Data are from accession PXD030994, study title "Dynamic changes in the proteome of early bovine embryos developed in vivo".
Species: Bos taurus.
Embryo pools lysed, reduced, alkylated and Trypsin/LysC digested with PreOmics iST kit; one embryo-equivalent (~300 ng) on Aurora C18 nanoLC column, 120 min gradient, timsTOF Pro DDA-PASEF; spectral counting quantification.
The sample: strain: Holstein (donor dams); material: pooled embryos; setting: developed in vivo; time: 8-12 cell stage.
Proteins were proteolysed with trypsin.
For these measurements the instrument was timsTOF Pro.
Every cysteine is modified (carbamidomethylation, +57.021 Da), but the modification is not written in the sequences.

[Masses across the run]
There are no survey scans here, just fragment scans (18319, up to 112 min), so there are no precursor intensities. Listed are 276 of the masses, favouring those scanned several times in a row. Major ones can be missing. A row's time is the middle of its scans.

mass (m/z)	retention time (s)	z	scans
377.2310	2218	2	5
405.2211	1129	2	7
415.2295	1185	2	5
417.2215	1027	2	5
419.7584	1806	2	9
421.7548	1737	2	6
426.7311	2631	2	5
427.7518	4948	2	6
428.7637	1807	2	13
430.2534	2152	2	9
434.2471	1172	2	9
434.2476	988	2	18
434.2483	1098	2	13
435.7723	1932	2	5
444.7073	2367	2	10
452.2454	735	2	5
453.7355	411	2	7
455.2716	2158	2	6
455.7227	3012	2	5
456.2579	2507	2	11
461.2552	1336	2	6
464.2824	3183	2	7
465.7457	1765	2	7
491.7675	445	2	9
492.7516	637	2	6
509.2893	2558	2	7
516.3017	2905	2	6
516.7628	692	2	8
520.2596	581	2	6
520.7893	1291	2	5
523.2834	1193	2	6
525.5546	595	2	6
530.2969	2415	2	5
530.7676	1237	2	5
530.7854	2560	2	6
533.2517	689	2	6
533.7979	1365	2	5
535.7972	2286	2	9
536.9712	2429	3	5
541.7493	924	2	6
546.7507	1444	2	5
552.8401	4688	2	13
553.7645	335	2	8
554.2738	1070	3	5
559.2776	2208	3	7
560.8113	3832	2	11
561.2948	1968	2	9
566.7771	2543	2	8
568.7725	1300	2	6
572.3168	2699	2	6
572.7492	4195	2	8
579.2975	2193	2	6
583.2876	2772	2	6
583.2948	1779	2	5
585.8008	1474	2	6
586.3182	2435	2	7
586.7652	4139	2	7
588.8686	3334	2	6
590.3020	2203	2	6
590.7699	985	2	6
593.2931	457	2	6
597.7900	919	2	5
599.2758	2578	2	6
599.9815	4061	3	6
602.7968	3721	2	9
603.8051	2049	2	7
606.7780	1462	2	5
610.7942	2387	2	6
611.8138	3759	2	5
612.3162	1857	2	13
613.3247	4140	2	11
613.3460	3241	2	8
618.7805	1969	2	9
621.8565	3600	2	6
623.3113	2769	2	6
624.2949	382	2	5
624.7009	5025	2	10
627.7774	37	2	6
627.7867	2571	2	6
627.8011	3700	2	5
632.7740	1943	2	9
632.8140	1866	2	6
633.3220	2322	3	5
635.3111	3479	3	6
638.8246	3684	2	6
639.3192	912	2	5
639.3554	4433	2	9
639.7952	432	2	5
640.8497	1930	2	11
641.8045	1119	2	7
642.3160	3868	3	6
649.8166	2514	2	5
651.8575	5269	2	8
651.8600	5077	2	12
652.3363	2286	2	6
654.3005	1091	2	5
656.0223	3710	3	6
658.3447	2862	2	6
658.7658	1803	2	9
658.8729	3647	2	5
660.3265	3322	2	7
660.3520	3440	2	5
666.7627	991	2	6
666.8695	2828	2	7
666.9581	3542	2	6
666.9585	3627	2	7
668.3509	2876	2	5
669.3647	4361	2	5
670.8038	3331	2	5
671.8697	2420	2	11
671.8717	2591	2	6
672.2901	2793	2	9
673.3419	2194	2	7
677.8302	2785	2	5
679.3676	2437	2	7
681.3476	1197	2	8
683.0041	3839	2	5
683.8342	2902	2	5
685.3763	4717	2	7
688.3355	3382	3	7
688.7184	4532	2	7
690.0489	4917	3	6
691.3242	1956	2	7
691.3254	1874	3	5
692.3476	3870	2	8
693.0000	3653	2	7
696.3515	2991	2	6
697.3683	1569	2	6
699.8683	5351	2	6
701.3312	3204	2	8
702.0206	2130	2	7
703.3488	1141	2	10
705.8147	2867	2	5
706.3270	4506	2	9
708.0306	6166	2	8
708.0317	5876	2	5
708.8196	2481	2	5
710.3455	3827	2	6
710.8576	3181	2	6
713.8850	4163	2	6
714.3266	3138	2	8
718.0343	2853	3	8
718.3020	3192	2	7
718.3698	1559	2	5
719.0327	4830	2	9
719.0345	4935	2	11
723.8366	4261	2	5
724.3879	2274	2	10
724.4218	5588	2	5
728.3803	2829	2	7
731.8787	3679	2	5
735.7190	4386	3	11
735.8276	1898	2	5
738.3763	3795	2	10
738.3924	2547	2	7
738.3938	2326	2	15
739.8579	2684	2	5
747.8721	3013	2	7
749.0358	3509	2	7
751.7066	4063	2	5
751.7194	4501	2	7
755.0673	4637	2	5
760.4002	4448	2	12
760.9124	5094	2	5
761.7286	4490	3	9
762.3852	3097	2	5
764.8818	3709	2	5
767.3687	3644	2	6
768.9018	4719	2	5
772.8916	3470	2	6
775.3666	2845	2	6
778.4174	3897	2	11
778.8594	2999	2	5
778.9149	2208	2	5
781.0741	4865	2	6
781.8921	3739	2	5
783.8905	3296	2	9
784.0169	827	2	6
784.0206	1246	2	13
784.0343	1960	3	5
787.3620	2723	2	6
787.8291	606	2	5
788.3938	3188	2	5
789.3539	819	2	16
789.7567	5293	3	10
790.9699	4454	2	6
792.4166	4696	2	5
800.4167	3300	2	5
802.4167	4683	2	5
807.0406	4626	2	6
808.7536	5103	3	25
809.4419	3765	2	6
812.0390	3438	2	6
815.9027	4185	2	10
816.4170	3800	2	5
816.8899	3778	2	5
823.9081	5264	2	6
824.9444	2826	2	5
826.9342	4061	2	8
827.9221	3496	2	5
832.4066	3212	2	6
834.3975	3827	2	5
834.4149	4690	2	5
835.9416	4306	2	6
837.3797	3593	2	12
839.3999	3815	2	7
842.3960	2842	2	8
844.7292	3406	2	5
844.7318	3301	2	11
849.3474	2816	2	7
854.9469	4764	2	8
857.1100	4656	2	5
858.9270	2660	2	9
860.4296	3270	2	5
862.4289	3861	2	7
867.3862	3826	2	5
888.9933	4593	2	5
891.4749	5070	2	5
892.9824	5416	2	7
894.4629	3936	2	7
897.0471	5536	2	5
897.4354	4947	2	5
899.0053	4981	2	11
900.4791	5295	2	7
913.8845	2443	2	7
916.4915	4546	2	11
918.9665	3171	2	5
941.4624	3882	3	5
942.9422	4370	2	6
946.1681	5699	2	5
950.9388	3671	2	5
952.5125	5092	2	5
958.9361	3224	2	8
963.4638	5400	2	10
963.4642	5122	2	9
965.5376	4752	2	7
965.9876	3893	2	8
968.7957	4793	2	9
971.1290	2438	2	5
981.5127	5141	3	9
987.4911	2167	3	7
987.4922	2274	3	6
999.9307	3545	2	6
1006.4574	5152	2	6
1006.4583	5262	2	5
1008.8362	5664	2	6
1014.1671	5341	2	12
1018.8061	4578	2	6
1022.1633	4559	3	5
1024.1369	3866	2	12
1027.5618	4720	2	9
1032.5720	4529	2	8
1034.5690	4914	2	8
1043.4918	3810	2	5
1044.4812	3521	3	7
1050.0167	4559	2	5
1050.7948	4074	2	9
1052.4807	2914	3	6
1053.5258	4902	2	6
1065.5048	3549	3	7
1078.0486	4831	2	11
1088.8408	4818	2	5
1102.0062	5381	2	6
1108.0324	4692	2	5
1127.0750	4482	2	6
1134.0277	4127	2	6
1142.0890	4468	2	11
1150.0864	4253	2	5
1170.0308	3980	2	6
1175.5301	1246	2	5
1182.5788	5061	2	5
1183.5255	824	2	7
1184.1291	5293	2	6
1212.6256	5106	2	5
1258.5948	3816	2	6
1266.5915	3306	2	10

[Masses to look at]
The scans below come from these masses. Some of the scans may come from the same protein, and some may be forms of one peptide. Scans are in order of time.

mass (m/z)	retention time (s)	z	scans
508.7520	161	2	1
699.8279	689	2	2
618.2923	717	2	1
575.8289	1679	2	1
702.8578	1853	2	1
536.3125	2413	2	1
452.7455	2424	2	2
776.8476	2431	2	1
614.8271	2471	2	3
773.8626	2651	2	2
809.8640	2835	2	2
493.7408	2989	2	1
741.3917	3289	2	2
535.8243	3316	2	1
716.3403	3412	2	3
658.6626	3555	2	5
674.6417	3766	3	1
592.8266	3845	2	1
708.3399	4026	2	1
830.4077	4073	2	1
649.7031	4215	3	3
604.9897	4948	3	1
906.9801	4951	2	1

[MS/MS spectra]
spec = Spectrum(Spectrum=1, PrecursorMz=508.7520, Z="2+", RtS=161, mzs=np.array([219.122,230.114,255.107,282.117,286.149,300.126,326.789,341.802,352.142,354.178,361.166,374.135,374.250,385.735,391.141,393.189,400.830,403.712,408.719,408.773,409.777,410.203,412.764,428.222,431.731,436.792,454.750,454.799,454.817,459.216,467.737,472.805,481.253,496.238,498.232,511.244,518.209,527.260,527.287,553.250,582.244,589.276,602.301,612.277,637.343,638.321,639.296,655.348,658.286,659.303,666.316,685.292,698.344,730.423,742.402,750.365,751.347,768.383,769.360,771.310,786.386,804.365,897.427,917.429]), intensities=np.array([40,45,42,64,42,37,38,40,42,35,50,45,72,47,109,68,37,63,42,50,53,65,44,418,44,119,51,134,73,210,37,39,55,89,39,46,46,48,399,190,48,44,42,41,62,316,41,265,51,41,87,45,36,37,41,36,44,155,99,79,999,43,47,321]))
ID: VMMQVHGSK
Posterior probability: 99%
Ions assigned: 282.117 -> int(HGS), 391.141 -> int(MMQ), 428.222 -> y4, 459.216 -> y8^2, 527.287 -> y5, 589.276 -> b5, 637.343 -> y6-18, 638.321 -> y6-17, 655.348 -> y6, 768.383 -> y7-18, 769.360 -> y7-17, 786.386 -> y7, 917.429 -> y8

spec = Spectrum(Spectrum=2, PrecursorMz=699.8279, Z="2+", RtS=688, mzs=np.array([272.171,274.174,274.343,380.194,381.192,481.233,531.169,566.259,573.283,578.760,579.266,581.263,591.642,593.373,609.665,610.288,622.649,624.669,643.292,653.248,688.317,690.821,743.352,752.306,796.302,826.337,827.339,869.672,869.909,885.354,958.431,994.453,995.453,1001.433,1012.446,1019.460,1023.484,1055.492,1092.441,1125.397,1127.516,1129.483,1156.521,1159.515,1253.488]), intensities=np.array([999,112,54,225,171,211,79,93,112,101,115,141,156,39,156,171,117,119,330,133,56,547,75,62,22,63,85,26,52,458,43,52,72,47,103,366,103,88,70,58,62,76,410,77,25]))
ID: IEHTETDSVDPR
Posterior probability: 99%
Ions assigned: 272.171 -> y2, 380.194 -> b3, 481.233 -> b4, 578.760 -> y10^2, 579.266 -> y10^2+i, 610.288 -> b5, 643.292 -> y11^2, 688.317 -> y6, 690.821 -> precursor-18^2, 994.453 -> b9-18, 1012.446 -> b9, 1019.460 -> y9, 1156.521 -> y10

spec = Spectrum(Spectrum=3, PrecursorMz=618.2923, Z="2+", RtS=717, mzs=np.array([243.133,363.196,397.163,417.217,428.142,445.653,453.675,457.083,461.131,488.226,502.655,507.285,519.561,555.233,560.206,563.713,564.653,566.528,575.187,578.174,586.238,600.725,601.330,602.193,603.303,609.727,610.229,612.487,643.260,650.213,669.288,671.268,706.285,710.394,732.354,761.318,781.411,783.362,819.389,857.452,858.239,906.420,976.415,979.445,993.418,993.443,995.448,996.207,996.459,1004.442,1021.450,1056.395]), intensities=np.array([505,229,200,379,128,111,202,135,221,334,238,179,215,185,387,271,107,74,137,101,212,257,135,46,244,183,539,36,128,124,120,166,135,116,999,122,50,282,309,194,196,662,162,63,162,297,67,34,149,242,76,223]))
ID: IESSSDSLANGR
Posterior probability: 99%
Ions assigned: 243.133 -> b2, 417.217 -> y4, 488.226 -> y10-18^2, 706.285 -> b7, 732.354 -> y7, 819.389 -> y8, 906.420 -> y9, 976.415 -> y10-17, 993.443 -> y10, 1004.442 -> b10

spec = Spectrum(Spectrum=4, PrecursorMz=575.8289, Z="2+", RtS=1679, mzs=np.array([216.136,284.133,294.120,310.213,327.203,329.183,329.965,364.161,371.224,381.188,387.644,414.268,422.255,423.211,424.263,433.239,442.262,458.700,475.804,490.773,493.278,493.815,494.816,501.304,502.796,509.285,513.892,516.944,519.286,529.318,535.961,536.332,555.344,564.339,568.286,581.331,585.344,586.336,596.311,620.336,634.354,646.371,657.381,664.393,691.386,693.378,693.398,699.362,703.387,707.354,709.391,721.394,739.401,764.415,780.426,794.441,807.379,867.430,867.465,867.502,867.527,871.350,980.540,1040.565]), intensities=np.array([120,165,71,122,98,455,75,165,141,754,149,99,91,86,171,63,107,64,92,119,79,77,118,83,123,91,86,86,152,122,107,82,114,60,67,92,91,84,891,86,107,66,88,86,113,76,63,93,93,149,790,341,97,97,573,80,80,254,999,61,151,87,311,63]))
ID: LGISALSKPHQ
Posterior probability: 99%
Ions assigned: 284.133 -> y2, 364.161 -> y3-17, 371.224 -> b4, 381.188 -> y3, 414.268 -> a5, 442.262 -> b5, 490.773 -> y9^2, 502.796 -> b10^2, 509.285 -> y4, 519.286 -> y10^2, 555.344 -> b6, 596.311 -> y5, 691.386 -> y6-18, 709.391 -> y6, 780.426 -> y7, 867.465 -> y8, 867.527 -> b9, 980.540 -> y9

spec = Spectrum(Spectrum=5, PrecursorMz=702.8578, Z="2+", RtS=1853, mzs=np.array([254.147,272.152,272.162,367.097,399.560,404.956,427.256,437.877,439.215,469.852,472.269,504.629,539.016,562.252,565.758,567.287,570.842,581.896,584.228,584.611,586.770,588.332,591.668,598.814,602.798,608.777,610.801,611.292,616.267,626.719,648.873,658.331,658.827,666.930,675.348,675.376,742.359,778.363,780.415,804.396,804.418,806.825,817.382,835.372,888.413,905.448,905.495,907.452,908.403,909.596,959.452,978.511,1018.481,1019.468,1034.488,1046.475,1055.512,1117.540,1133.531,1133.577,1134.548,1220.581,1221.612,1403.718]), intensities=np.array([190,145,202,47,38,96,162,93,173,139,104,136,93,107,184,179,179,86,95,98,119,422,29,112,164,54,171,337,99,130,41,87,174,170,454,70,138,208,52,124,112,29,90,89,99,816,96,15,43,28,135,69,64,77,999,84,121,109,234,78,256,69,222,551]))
ID: ALSVETESHIYR
Posterior probability: 99%
Ions assigned: 254.147 -> b3-18, 272.162 -> b3, 567.287 -> y9^2, 588.332 -> y4, 610.801 -> y10^2, 658.331 -> y5-17, 658.827 -> y11-17^2, 675.348 -> y5, 804.396 -> y6, 817.382 -> b8, 888.413 -> y7-17, 905.448 -> y7, 1034.488 -> y8, 1133.577 -> y9, 1220.581 -> y10

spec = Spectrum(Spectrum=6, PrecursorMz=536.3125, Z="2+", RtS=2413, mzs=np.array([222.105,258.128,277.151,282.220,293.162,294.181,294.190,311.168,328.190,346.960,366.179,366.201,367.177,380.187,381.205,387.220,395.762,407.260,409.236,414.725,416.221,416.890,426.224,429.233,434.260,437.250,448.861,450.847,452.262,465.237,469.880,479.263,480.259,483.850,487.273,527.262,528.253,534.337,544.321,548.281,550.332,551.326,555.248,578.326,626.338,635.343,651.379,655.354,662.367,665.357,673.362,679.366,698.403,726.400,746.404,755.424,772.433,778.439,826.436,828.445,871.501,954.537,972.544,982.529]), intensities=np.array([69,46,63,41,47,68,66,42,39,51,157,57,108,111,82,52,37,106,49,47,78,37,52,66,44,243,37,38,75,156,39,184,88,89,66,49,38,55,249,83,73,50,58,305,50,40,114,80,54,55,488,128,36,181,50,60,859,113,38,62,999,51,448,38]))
ID: VTVVEHLFK
Posterior probability: 99%
Ions assigned: 277.151 -> y2-17, 294.181 -> y2, 407.260 -> y3, 429.233 -> int(TVVE), 527.262 -> int(EHLF), 544.321 -> y4, 655.354 -> y5-18, 665.357 -> b6, 673.362 -> y5, 772.433 -> y6, 778.439 -> b7, 871.501 -> y7, 954.537 -> y8-18, 972.544 -> y8

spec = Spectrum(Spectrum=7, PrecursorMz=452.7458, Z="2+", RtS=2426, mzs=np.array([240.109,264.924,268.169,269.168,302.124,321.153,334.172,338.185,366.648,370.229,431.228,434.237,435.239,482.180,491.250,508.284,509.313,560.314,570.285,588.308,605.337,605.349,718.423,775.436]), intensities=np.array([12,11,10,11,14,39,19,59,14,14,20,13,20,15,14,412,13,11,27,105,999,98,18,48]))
ID: EGLPGLYR
Posterior probability: 99%
Ions assigned: 321.153 -> y2-17, 334.172 -> int(GLY), 338.185 -> y2, 431.228 -> int(PGLY), 434.237 -> y3-17, 491.250 -> y4-17, 508.284 -> y4, 588.308 -> y5-17, 605.337 -> y5, 718.423 -> y6, 775.436 -> y7

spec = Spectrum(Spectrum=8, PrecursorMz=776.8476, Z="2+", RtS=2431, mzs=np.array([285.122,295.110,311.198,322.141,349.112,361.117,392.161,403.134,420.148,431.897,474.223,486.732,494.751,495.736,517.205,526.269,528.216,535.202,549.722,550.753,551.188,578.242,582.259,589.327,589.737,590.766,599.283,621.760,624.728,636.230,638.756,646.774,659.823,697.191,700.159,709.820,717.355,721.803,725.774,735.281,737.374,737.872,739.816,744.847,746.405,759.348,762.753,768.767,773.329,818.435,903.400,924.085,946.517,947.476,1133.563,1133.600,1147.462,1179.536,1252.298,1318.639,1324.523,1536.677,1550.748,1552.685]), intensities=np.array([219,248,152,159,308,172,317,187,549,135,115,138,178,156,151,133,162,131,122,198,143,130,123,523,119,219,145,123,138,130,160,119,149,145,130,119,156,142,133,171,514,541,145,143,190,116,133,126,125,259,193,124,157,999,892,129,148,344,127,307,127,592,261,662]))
ID: SM[+15.9949]NAWETQTEALR
Posterior probability: 90%
Ions assigned: 349.112 -> b3, 392.161 -> a4, 403.134 -> b4-17, 420.148 -> b4, 589.327 -> y5, 659.823 -> y11^2, 735.281 -> b6, 818.435 -> y7, 947.476 -> y8, 1133.563 -> y9, 1318.639 -> y11

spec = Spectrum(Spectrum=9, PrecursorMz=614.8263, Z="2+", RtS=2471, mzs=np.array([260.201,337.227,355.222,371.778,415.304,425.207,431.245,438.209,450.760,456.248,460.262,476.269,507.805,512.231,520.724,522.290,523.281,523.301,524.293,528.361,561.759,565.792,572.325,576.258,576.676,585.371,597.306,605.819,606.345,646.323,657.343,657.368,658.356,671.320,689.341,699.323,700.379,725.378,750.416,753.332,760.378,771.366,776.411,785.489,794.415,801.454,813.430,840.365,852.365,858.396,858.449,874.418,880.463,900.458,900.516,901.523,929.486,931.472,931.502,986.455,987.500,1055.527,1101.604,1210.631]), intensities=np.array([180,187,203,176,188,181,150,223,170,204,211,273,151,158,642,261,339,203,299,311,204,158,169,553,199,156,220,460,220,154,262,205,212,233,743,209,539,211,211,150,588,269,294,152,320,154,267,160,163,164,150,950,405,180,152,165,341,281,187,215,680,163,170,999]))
ID: QLLNALDENAK
Posterior probability: 99%
Ions assigned: 523.281 -> b5-17, 576.258 -> y5, 605.819 -> precursor-18^2, 689.341 -> y6, 750.416 -> b7-18, 760.378 -> y7, 874.418 -> y8, 987.500 -> y9

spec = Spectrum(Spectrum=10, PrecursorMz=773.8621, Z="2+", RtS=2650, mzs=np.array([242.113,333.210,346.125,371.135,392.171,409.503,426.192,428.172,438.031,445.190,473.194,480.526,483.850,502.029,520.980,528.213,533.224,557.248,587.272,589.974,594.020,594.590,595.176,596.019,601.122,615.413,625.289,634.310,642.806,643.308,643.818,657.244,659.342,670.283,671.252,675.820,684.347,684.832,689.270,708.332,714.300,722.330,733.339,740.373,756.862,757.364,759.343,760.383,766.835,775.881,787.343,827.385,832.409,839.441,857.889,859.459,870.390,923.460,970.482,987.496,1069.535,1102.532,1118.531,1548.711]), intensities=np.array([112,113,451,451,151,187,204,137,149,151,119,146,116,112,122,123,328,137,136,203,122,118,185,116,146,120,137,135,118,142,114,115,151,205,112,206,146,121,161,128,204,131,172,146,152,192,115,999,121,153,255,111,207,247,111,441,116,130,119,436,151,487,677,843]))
ID: TEDVDQVTVYSYK
Posterior probability: 99%
Ions assigned: 346.125 -> b3, 445.190 -> b4, 659.342 -> y5, 671.252 -> b6-17, 759.343 -> a7, 760.383 -> y6, 787.343 -> b7, 859.459 -> y7, 870.390 -> b8-18, 970.482 -> y8-17, 987.496 -> y8, 1102.532 -> y9

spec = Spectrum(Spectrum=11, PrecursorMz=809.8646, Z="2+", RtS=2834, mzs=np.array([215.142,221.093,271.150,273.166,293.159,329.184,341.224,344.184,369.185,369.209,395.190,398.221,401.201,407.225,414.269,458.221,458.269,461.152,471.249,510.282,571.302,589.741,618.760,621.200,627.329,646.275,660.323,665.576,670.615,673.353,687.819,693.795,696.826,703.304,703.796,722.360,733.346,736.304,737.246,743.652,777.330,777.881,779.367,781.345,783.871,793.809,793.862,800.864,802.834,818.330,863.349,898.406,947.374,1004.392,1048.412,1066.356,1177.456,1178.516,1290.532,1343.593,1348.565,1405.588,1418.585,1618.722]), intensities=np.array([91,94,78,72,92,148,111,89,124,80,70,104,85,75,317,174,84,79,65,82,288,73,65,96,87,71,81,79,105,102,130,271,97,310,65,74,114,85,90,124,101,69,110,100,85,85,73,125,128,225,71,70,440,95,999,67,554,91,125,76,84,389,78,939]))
ID: TLGGLETEDDYSYR
Posterior probability: 99%
Ions assigned: 215.142 -> b2, 329.184 -> b4, 344.184 -> int(LET), 401.201 -> int(GLET), 461.152 -> int(TEDD), 571.302 -> b6, 693.795 -> y12-18^2, 703.304 -> y5, 800.864 -> precursor-18^2, 818.330 -> y6, 898.406 -> b9-18, 947.374 -> y7, 1048.412 -> y8, 1177.456 -> y9, 1290.532 -> y10, 1618.722 -> precursor

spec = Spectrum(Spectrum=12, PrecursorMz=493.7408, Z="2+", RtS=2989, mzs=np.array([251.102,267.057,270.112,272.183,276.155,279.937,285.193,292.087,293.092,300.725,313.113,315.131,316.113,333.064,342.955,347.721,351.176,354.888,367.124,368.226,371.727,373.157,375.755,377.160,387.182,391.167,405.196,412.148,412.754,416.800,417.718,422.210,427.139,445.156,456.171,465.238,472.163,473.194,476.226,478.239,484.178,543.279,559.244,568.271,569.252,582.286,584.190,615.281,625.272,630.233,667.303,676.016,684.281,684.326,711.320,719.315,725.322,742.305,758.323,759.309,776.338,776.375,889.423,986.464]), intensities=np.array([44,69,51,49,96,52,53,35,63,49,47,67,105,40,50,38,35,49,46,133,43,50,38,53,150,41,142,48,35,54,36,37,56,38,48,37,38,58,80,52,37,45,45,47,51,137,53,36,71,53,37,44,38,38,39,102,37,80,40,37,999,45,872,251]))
ID: PLGQDAEEK
Posterior probability: 99%
Ions assigned: 276.155 -> y2, 315.131 -> int(QDA), 316.113 -> int(DAE), 387.182 -> y3-18, 405.196 -> y3, 445.156 -> int(DAEE), 476.226 -> y4, 582.286 -> b6, 711.320 -> b7, 719.315 -> y6, 758.323 -> y7-18, 759.309 -> y7-17, 776.338 -> y7, 889.423 -> y8

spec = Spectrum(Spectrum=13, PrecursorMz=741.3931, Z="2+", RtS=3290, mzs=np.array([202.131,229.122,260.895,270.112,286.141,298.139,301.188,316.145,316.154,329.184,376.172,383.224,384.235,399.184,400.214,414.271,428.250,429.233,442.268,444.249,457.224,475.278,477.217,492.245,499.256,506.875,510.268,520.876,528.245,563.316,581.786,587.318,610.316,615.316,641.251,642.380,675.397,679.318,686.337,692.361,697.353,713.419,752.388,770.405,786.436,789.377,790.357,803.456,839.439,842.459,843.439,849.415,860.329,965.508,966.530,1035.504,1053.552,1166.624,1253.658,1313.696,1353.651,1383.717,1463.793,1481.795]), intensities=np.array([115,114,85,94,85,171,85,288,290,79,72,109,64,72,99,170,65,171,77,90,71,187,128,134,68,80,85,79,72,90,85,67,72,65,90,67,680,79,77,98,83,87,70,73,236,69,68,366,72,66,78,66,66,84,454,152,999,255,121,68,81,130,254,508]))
ID: VESLSYQLSSLQK
Posterior probability: 99%
Ions assigned: 229.122 -> b2, 298.139 -> b3-18, 316.154 -> b3, 429.233 -> b4, 475.278 -> y4, 492.245 -> int(LSYQ), 675.397 -> y6, 679.318 -> b6, 786.436 -> y7-17, 789.377 -> b7-18, 790.357 -> b7-17, 803.456 -> y7, 966.530 -> y8, 1053.552 -> y9, 1166.624 -> y10, 1253.658 -> y11

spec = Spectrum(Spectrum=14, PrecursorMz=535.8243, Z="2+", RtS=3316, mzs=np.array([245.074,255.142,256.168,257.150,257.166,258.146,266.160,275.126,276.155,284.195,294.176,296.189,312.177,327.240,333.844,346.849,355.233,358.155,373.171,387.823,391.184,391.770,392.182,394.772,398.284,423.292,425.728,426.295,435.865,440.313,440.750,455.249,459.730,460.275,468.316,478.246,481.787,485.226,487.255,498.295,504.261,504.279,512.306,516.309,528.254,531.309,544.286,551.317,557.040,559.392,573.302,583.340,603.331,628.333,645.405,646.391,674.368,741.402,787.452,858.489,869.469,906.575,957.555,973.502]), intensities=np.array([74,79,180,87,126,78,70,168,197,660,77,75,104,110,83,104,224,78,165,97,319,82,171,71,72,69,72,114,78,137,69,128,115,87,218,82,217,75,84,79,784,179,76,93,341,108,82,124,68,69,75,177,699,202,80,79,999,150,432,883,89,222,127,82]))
ID: LVAIAVIDEK
Posterior probability: 99%
Ions assigned: 245.074 -> int(DE), 258.146 -> y2-18, 276.155 -> y2, 284.195 -> b3, 355.233 -> int(VAIA), 373.171 -> y3-18, 391.184 -> y3, 468.316 -> b5, 504.261 -> y4, 603.331 -> y5, 674.368 -> y6, 787.452 -> y7, 858.489 -> y8, 957.555 -> y9

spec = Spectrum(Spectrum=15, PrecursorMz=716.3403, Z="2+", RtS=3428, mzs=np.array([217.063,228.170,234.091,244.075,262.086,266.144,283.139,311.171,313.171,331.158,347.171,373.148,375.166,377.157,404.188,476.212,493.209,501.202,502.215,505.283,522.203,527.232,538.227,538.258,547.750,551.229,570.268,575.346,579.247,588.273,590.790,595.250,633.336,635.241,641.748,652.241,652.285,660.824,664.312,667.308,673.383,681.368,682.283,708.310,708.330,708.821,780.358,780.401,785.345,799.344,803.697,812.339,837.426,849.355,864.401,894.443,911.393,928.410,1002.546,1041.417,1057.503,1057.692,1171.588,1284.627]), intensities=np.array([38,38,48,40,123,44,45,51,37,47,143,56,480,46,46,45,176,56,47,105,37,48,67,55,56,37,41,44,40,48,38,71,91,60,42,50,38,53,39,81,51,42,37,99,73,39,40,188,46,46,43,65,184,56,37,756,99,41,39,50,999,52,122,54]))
ID: M[+15.9949]NIYGGFQQMVK
Posterior probability: 99%
Ions assigned: 228.170 -> y2-18, 234.091 -> a2, 244.075 -> b2-18, 262.086 -> b2, 311.171 -> b3-64, 347.171 -> a3, 375.166 -> b3, 404.188 -> int(FQQ), 505.283 -> y4, 538.227 -> b4, 588.273 -> b6-64, 595.250 -> b5, 633.336 -> y5, 635.241 -> b6-17, 652.285 -> b6, 780.401 -> y6, 799.344 -> b7, 837.426 -> y7, 894.443 -> y8, 1057.503 -> y9, 1284.627 -> y11

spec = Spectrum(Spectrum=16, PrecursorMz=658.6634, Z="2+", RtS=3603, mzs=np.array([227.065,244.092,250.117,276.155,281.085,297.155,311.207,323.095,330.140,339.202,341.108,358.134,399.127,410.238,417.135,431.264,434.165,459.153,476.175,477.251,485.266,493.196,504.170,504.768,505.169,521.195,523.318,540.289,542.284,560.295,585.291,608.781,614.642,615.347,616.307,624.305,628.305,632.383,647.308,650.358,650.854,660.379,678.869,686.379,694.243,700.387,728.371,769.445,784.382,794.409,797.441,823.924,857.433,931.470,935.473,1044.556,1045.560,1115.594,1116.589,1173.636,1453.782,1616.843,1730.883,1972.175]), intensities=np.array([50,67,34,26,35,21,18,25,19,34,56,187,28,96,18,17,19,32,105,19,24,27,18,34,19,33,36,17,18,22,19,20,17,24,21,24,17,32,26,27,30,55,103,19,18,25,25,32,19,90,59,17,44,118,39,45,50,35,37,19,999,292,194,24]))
ID: unknown

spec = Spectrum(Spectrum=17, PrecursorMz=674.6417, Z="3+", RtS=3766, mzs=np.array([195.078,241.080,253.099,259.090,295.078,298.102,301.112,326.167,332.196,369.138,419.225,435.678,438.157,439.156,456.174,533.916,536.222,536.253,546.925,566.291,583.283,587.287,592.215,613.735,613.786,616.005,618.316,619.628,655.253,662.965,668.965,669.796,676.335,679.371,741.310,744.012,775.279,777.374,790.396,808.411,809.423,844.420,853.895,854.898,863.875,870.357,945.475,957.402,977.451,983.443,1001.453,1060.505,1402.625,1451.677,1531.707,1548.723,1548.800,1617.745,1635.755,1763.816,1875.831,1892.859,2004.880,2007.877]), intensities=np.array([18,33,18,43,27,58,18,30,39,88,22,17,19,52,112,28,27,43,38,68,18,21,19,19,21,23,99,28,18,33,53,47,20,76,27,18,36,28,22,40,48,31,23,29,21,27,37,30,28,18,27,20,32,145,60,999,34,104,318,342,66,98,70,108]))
ID: EEGASPLDYDHELFSNAK
Posterior probability: 99%
Ions assigned: 241.080 -> b2-18, 259.090 -> b2, 298.102 -> b3-18, 326.167 -> int(PLD), 332.196 -> y3, 369.138 -> b4-18, 419.225 -> y4, 456.174 -> b5-18, 566.291 -> y5, 668.965 -> precursor-17^3, 669.796 -> y11^2, 679.371 -> y6, 790.396 -> y7-18, 808.411 -> y7, 853.895 -> y15^2, 945.475 -> y8, 1060.505 -> y9, 1451.677 -> y12, 1531.707 -> y13-17, 1548.723 -> y13, 1617.745 -> y14-18, 1635.755 -> y14, 1763.816 -> y16, 1875.831 -> b17, 1892.859 -> y17

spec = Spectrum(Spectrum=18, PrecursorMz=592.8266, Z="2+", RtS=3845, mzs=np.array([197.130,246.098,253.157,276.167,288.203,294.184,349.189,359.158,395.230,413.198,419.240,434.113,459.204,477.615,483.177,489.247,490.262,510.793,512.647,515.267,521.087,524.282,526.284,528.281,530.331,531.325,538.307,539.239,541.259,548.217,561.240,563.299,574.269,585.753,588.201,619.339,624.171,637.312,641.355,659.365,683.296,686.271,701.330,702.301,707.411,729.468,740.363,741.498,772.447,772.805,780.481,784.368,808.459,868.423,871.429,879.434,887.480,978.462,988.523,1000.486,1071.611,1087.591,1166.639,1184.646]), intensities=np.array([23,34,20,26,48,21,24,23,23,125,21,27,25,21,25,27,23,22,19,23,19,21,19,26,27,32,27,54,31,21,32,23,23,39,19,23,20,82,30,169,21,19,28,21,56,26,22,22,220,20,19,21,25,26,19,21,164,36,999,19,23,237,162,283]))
ID: PVTDIEEIIR
Posterior probability: 99%
Ions assigned: 197.130 -> b2, 288.203 -> y2, 413.198 -> b4, 459.204 -> int(TDIE), 526.284 -> b5, 530.331 -> y4, 637.312 -> b6-18, 641.355 -> y5-18, 659.365 -> y5, 772.447 -> y6, 784.368 -> b7, 879.434 -> b8-18, 887.480 -> y7, 988.523 -> y8, 1087.591 -> y9, 1184.646 -> precursor

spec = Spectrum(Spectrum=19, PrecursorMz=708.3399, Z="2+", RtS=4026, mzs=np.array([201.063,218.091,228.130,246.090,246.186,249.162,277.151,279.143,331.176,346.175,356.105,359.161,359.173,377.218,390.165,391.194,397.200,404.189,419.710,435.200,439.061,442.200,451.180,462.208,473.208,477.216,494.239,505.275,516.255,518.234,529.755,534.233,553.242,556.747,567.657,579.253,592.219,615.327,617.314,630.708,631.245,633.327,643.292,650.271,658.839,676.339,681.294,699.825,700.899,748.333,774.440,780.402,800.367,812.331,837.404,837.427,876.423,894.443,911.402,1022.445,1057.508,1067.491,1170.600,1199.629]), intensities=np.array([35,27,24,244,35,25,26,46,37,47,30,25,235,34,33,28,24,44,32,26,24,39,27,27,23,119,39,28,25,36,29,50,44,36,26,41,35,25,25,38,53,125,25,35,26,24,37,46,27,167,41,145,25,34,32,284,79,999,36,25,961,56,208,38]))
Compared with scan 15, this peptide measures about 16.00 Da lighter. The peaks in common include that scan's y4, y5, y6, y7, y8 and y9. Shifted by that mass: scan 15's b2 to 246.090, b3 to 359.173, b5 to 579.253.
ID: MNIYGGFQQMVK
Posterior probability: 99%
Ions assigned: 218.091 -> a2, 246.090 -> b2, 246.186 -> y2, 277.151 -> int(IY), 331.176 -> a3, 359.173 -> b3, 377.218 -> y3, 391.194 -> int(NIY), 404.189 -> int(FQQ), 505.275 -> y4, 579.253 -> b5, 633.327 -> y5, 699.825 -> precursor-17^2, 780.402 -> y6, 837.427 -> y7, 894.443 -> y8, 911.402 -> b8, 1022.445 -> b9-17, 1057.508 -> y9, 1170.600 -> y10

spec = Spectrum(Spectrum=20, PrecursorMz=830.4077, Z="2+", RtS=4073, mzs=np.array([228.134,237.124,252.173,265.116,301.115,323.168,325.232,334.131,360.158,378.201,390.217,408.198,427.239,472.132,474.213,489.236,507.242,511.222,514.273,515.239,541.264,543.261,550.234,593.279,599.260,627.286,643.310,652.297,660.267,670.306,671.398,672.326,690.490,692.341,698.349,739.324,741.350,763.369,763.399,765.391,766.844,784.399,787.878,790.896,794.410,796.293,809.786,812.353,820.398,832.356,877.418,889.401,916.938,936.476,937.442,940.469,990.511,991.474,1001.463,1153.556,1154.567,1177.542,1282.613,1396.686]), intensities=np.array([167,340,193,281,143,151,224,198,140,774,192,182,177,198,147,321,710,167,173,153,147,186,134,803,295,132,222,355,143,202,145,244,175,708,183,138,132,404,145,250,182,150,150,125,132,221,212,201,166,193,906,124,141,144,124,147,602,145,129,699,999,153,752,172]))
ID: TYIEYLNAVTESEK
Posterior probability: 99%
Ions assigned: 228.134 -> int(LN), 237.124 -> a2, 265.116 -> b2, 378.201 -> b3, 474.213 -> y4-18, 489.236 -> b4-18, 507.242 -> b4, 593.279 -> y5, 652.297 -> b5-18, 670.306 -> b5, 692.341 -> y6, 698.349 -> y12^2, 763.369 -> y7, 765.391 -> b6-18, 877.418 -> y8, 990.511 -> y9, 1153.556 -> y10, 1154.567 -> y10+i, 1282.613 -> y11

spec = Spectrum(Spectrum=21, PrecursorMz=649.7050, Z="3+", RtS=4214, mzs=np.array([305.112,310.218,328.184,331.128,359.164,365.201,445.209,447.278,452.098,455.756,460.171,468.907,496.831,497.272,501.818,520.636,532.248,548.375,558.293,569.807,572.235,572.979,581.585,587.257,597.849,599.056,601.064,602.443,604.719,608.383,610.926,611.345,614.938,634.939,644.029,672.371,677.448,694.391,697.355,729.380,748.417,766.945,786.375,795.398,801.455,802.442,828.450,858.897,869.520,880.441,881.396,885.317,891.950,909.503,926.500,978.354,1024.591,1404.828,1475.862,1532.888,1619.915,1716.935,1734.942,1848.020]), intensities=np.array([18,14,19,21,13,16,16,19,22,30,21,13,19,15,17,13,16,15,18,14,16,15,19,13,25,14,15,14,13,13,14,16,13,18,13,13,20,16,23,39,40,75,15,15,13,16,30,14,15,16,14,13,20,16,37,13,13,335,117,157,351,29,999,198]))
ID: VLDSGAPIRIPVGPETLGR
Posterior probability: 99%
Ions assigned: 328.184 -> b3, 365.201 -> y7^2, 558.293 -> y5-17, 597.849 -> y11^2, 644.029 -> precursor-17^3, 672.371 -> y6, 729.380 -> y7, 766.945 -> y15^2, 801.455 -> y16-18^2, 828.450 -> y8, 909.503 -> b9, 1404.828 -> y13, 1475.862 -> y14, 1532.888 -> y15, 1619.915 -> y16, 1716.935 -> y17-18, 1734.942 -> y17, 1848.020 -> y18

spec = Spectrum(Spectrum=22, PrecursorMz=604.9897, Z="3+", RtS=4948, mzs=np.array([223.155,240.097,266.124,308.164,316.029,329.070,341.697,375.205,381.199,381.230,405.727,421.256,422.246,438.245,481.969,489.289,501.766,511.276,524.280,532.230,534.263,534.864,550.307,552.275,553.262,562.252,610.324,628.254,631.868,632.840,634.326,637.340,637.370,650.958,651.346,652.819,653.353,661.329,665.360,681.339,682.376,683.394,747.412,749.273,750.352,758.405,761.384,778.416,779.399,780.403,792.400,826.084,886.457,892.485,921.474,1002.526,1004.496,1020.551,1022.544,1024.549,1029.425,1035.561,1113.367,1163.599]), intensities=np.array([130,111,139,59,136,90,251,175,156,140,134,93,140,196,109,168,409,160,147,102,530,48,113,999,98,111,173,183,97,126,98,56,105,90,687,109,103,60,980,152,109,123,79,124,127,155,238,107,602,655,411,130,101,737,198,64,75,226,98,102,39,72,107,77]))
ID: HLDSVLQQLQTEVFR
Posterior probability: 99%
Ions assigned: 223.155 -> a2, 381.199 -> y6-18^2, 421.256 -> y3, 501.766 -> y8-18^2, 524.280 -> a5, 534.263 -> b5-18, 552.275 -> b5, 634.326 -> y5-17, 637.370 -> a6, 651.346 -> y5, 665.360 -> b6, 761.384 -> y6-18, 779.399 -> y6, 892.485 -> y7, 921.474 -> b8, 1002.526 -> y8-18, 1020.551 -> y8

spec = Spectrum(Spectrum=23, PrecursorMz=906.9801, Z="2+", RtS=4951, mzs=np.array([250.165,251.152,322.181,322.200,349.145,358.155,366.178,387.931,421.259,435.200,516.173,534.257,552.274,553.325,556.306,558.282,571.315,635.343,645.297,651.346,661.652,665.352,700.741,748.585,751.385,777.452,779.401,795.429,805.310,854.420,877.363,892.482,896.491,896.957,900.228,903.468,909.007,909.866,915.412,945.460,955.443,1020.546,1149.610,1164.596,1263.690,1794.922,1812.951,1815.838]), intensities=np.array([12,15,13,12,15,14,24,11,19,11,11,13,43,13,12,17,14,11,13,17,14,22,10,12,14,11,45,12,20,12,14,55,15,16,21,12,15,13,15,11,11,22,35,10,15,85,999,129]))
The same neutral mass as scan 22, at another charge and at about the same time. The peaks in common include that scan's b5, b6, y3, y5, y6, y7 and y8.
ID: HLDSVLQQLQTEVFR
Posterior probability: 99%
Ions assigned: 251.152 -> b2, 366.178 -> b3, 421.259 -> y3, 435.200 -> b4-18, 534.257 -> b5-18, 552.274 -> b5, 651.346 -> y5, 665.352 -> b6, 779.401 -> y6, 892.482 -> y7, 903.468 -> b8-18, 1020.546 -> y8, 1263.690 -> b11, 1812.951 -> precursor

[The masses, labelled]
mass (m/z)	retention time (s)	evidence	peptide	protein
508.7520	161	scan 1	VMMQVHGSK	SLC25A24
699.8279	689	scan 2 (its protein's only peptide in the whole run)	IEHTETDSVDPR	TMEM63B (rests on one peptide)
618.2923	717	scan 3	IESSSDSLANGR	HSPG2
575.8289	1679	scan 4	LGISALSKPHQ	TMEM14C
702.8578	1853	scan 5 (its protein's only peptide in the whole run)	ALSVETESHIYR	CYB561D2 (rests on one peptide)
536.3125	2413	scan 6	VTVVEHLFK	GDF9
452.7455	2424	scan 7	EGLPGLYR	SLC25A24
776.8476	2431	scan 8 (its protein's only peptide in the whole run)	SM[+15.9949]NAWETQTEALR	ULBP13 (rests on one peptide)
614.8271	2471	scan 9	QLLNALDENAK	SHTN1
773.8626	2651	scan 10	TEDVDQVTVYSYK	ITIH2
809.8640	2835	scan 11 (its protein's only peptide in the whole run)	TLGGLETEDDYSYR	CTSF (rests on one peptide)
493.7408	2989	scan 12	PLGQDAEEK	SLC25A24
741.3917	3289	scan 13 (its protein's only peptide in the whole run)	VESLSYQLSSLQK	LMNB2 (rests on one peptide)
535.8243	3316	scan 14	LVAIAVIDEK	TMX3
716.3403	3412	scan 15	M[+15.9949]NIYGGFQQMVK	SLC25A24
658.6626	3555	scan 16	unknown	-
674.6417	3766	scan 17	EEGASPLDYDHELFSNAK	NSF
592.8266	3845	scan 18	PVTDIEEIIR	SLC25A24
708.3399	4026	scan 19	MNIYGGFQQMVK	SLC25A24
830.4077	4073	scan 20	TYIEYLNAVTESEK	AGRN
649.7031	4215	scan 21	VLDSGAPIRIPVGPETLGR	ATP5F1B
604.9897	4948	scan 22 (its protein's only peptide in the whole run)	HLDSVLQQLQTEVFR	IGFBP6 (rests on one peptide)
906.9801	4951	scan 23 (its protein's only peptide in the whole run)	HLDSVLQQLQTEVFR	IGFBP6 (rests on one peptide)

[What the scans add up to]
- Scans 1, 7, 12, 15, 18 and 19: 5 peptides of Mitochondrial adenyl nucleotide antiporter SLC25A24 (SLC25A24, A5PJZ1). These scans cover residues 54-62, 155-164, 220-228, 232-243 and 438-445 of its 477 residues.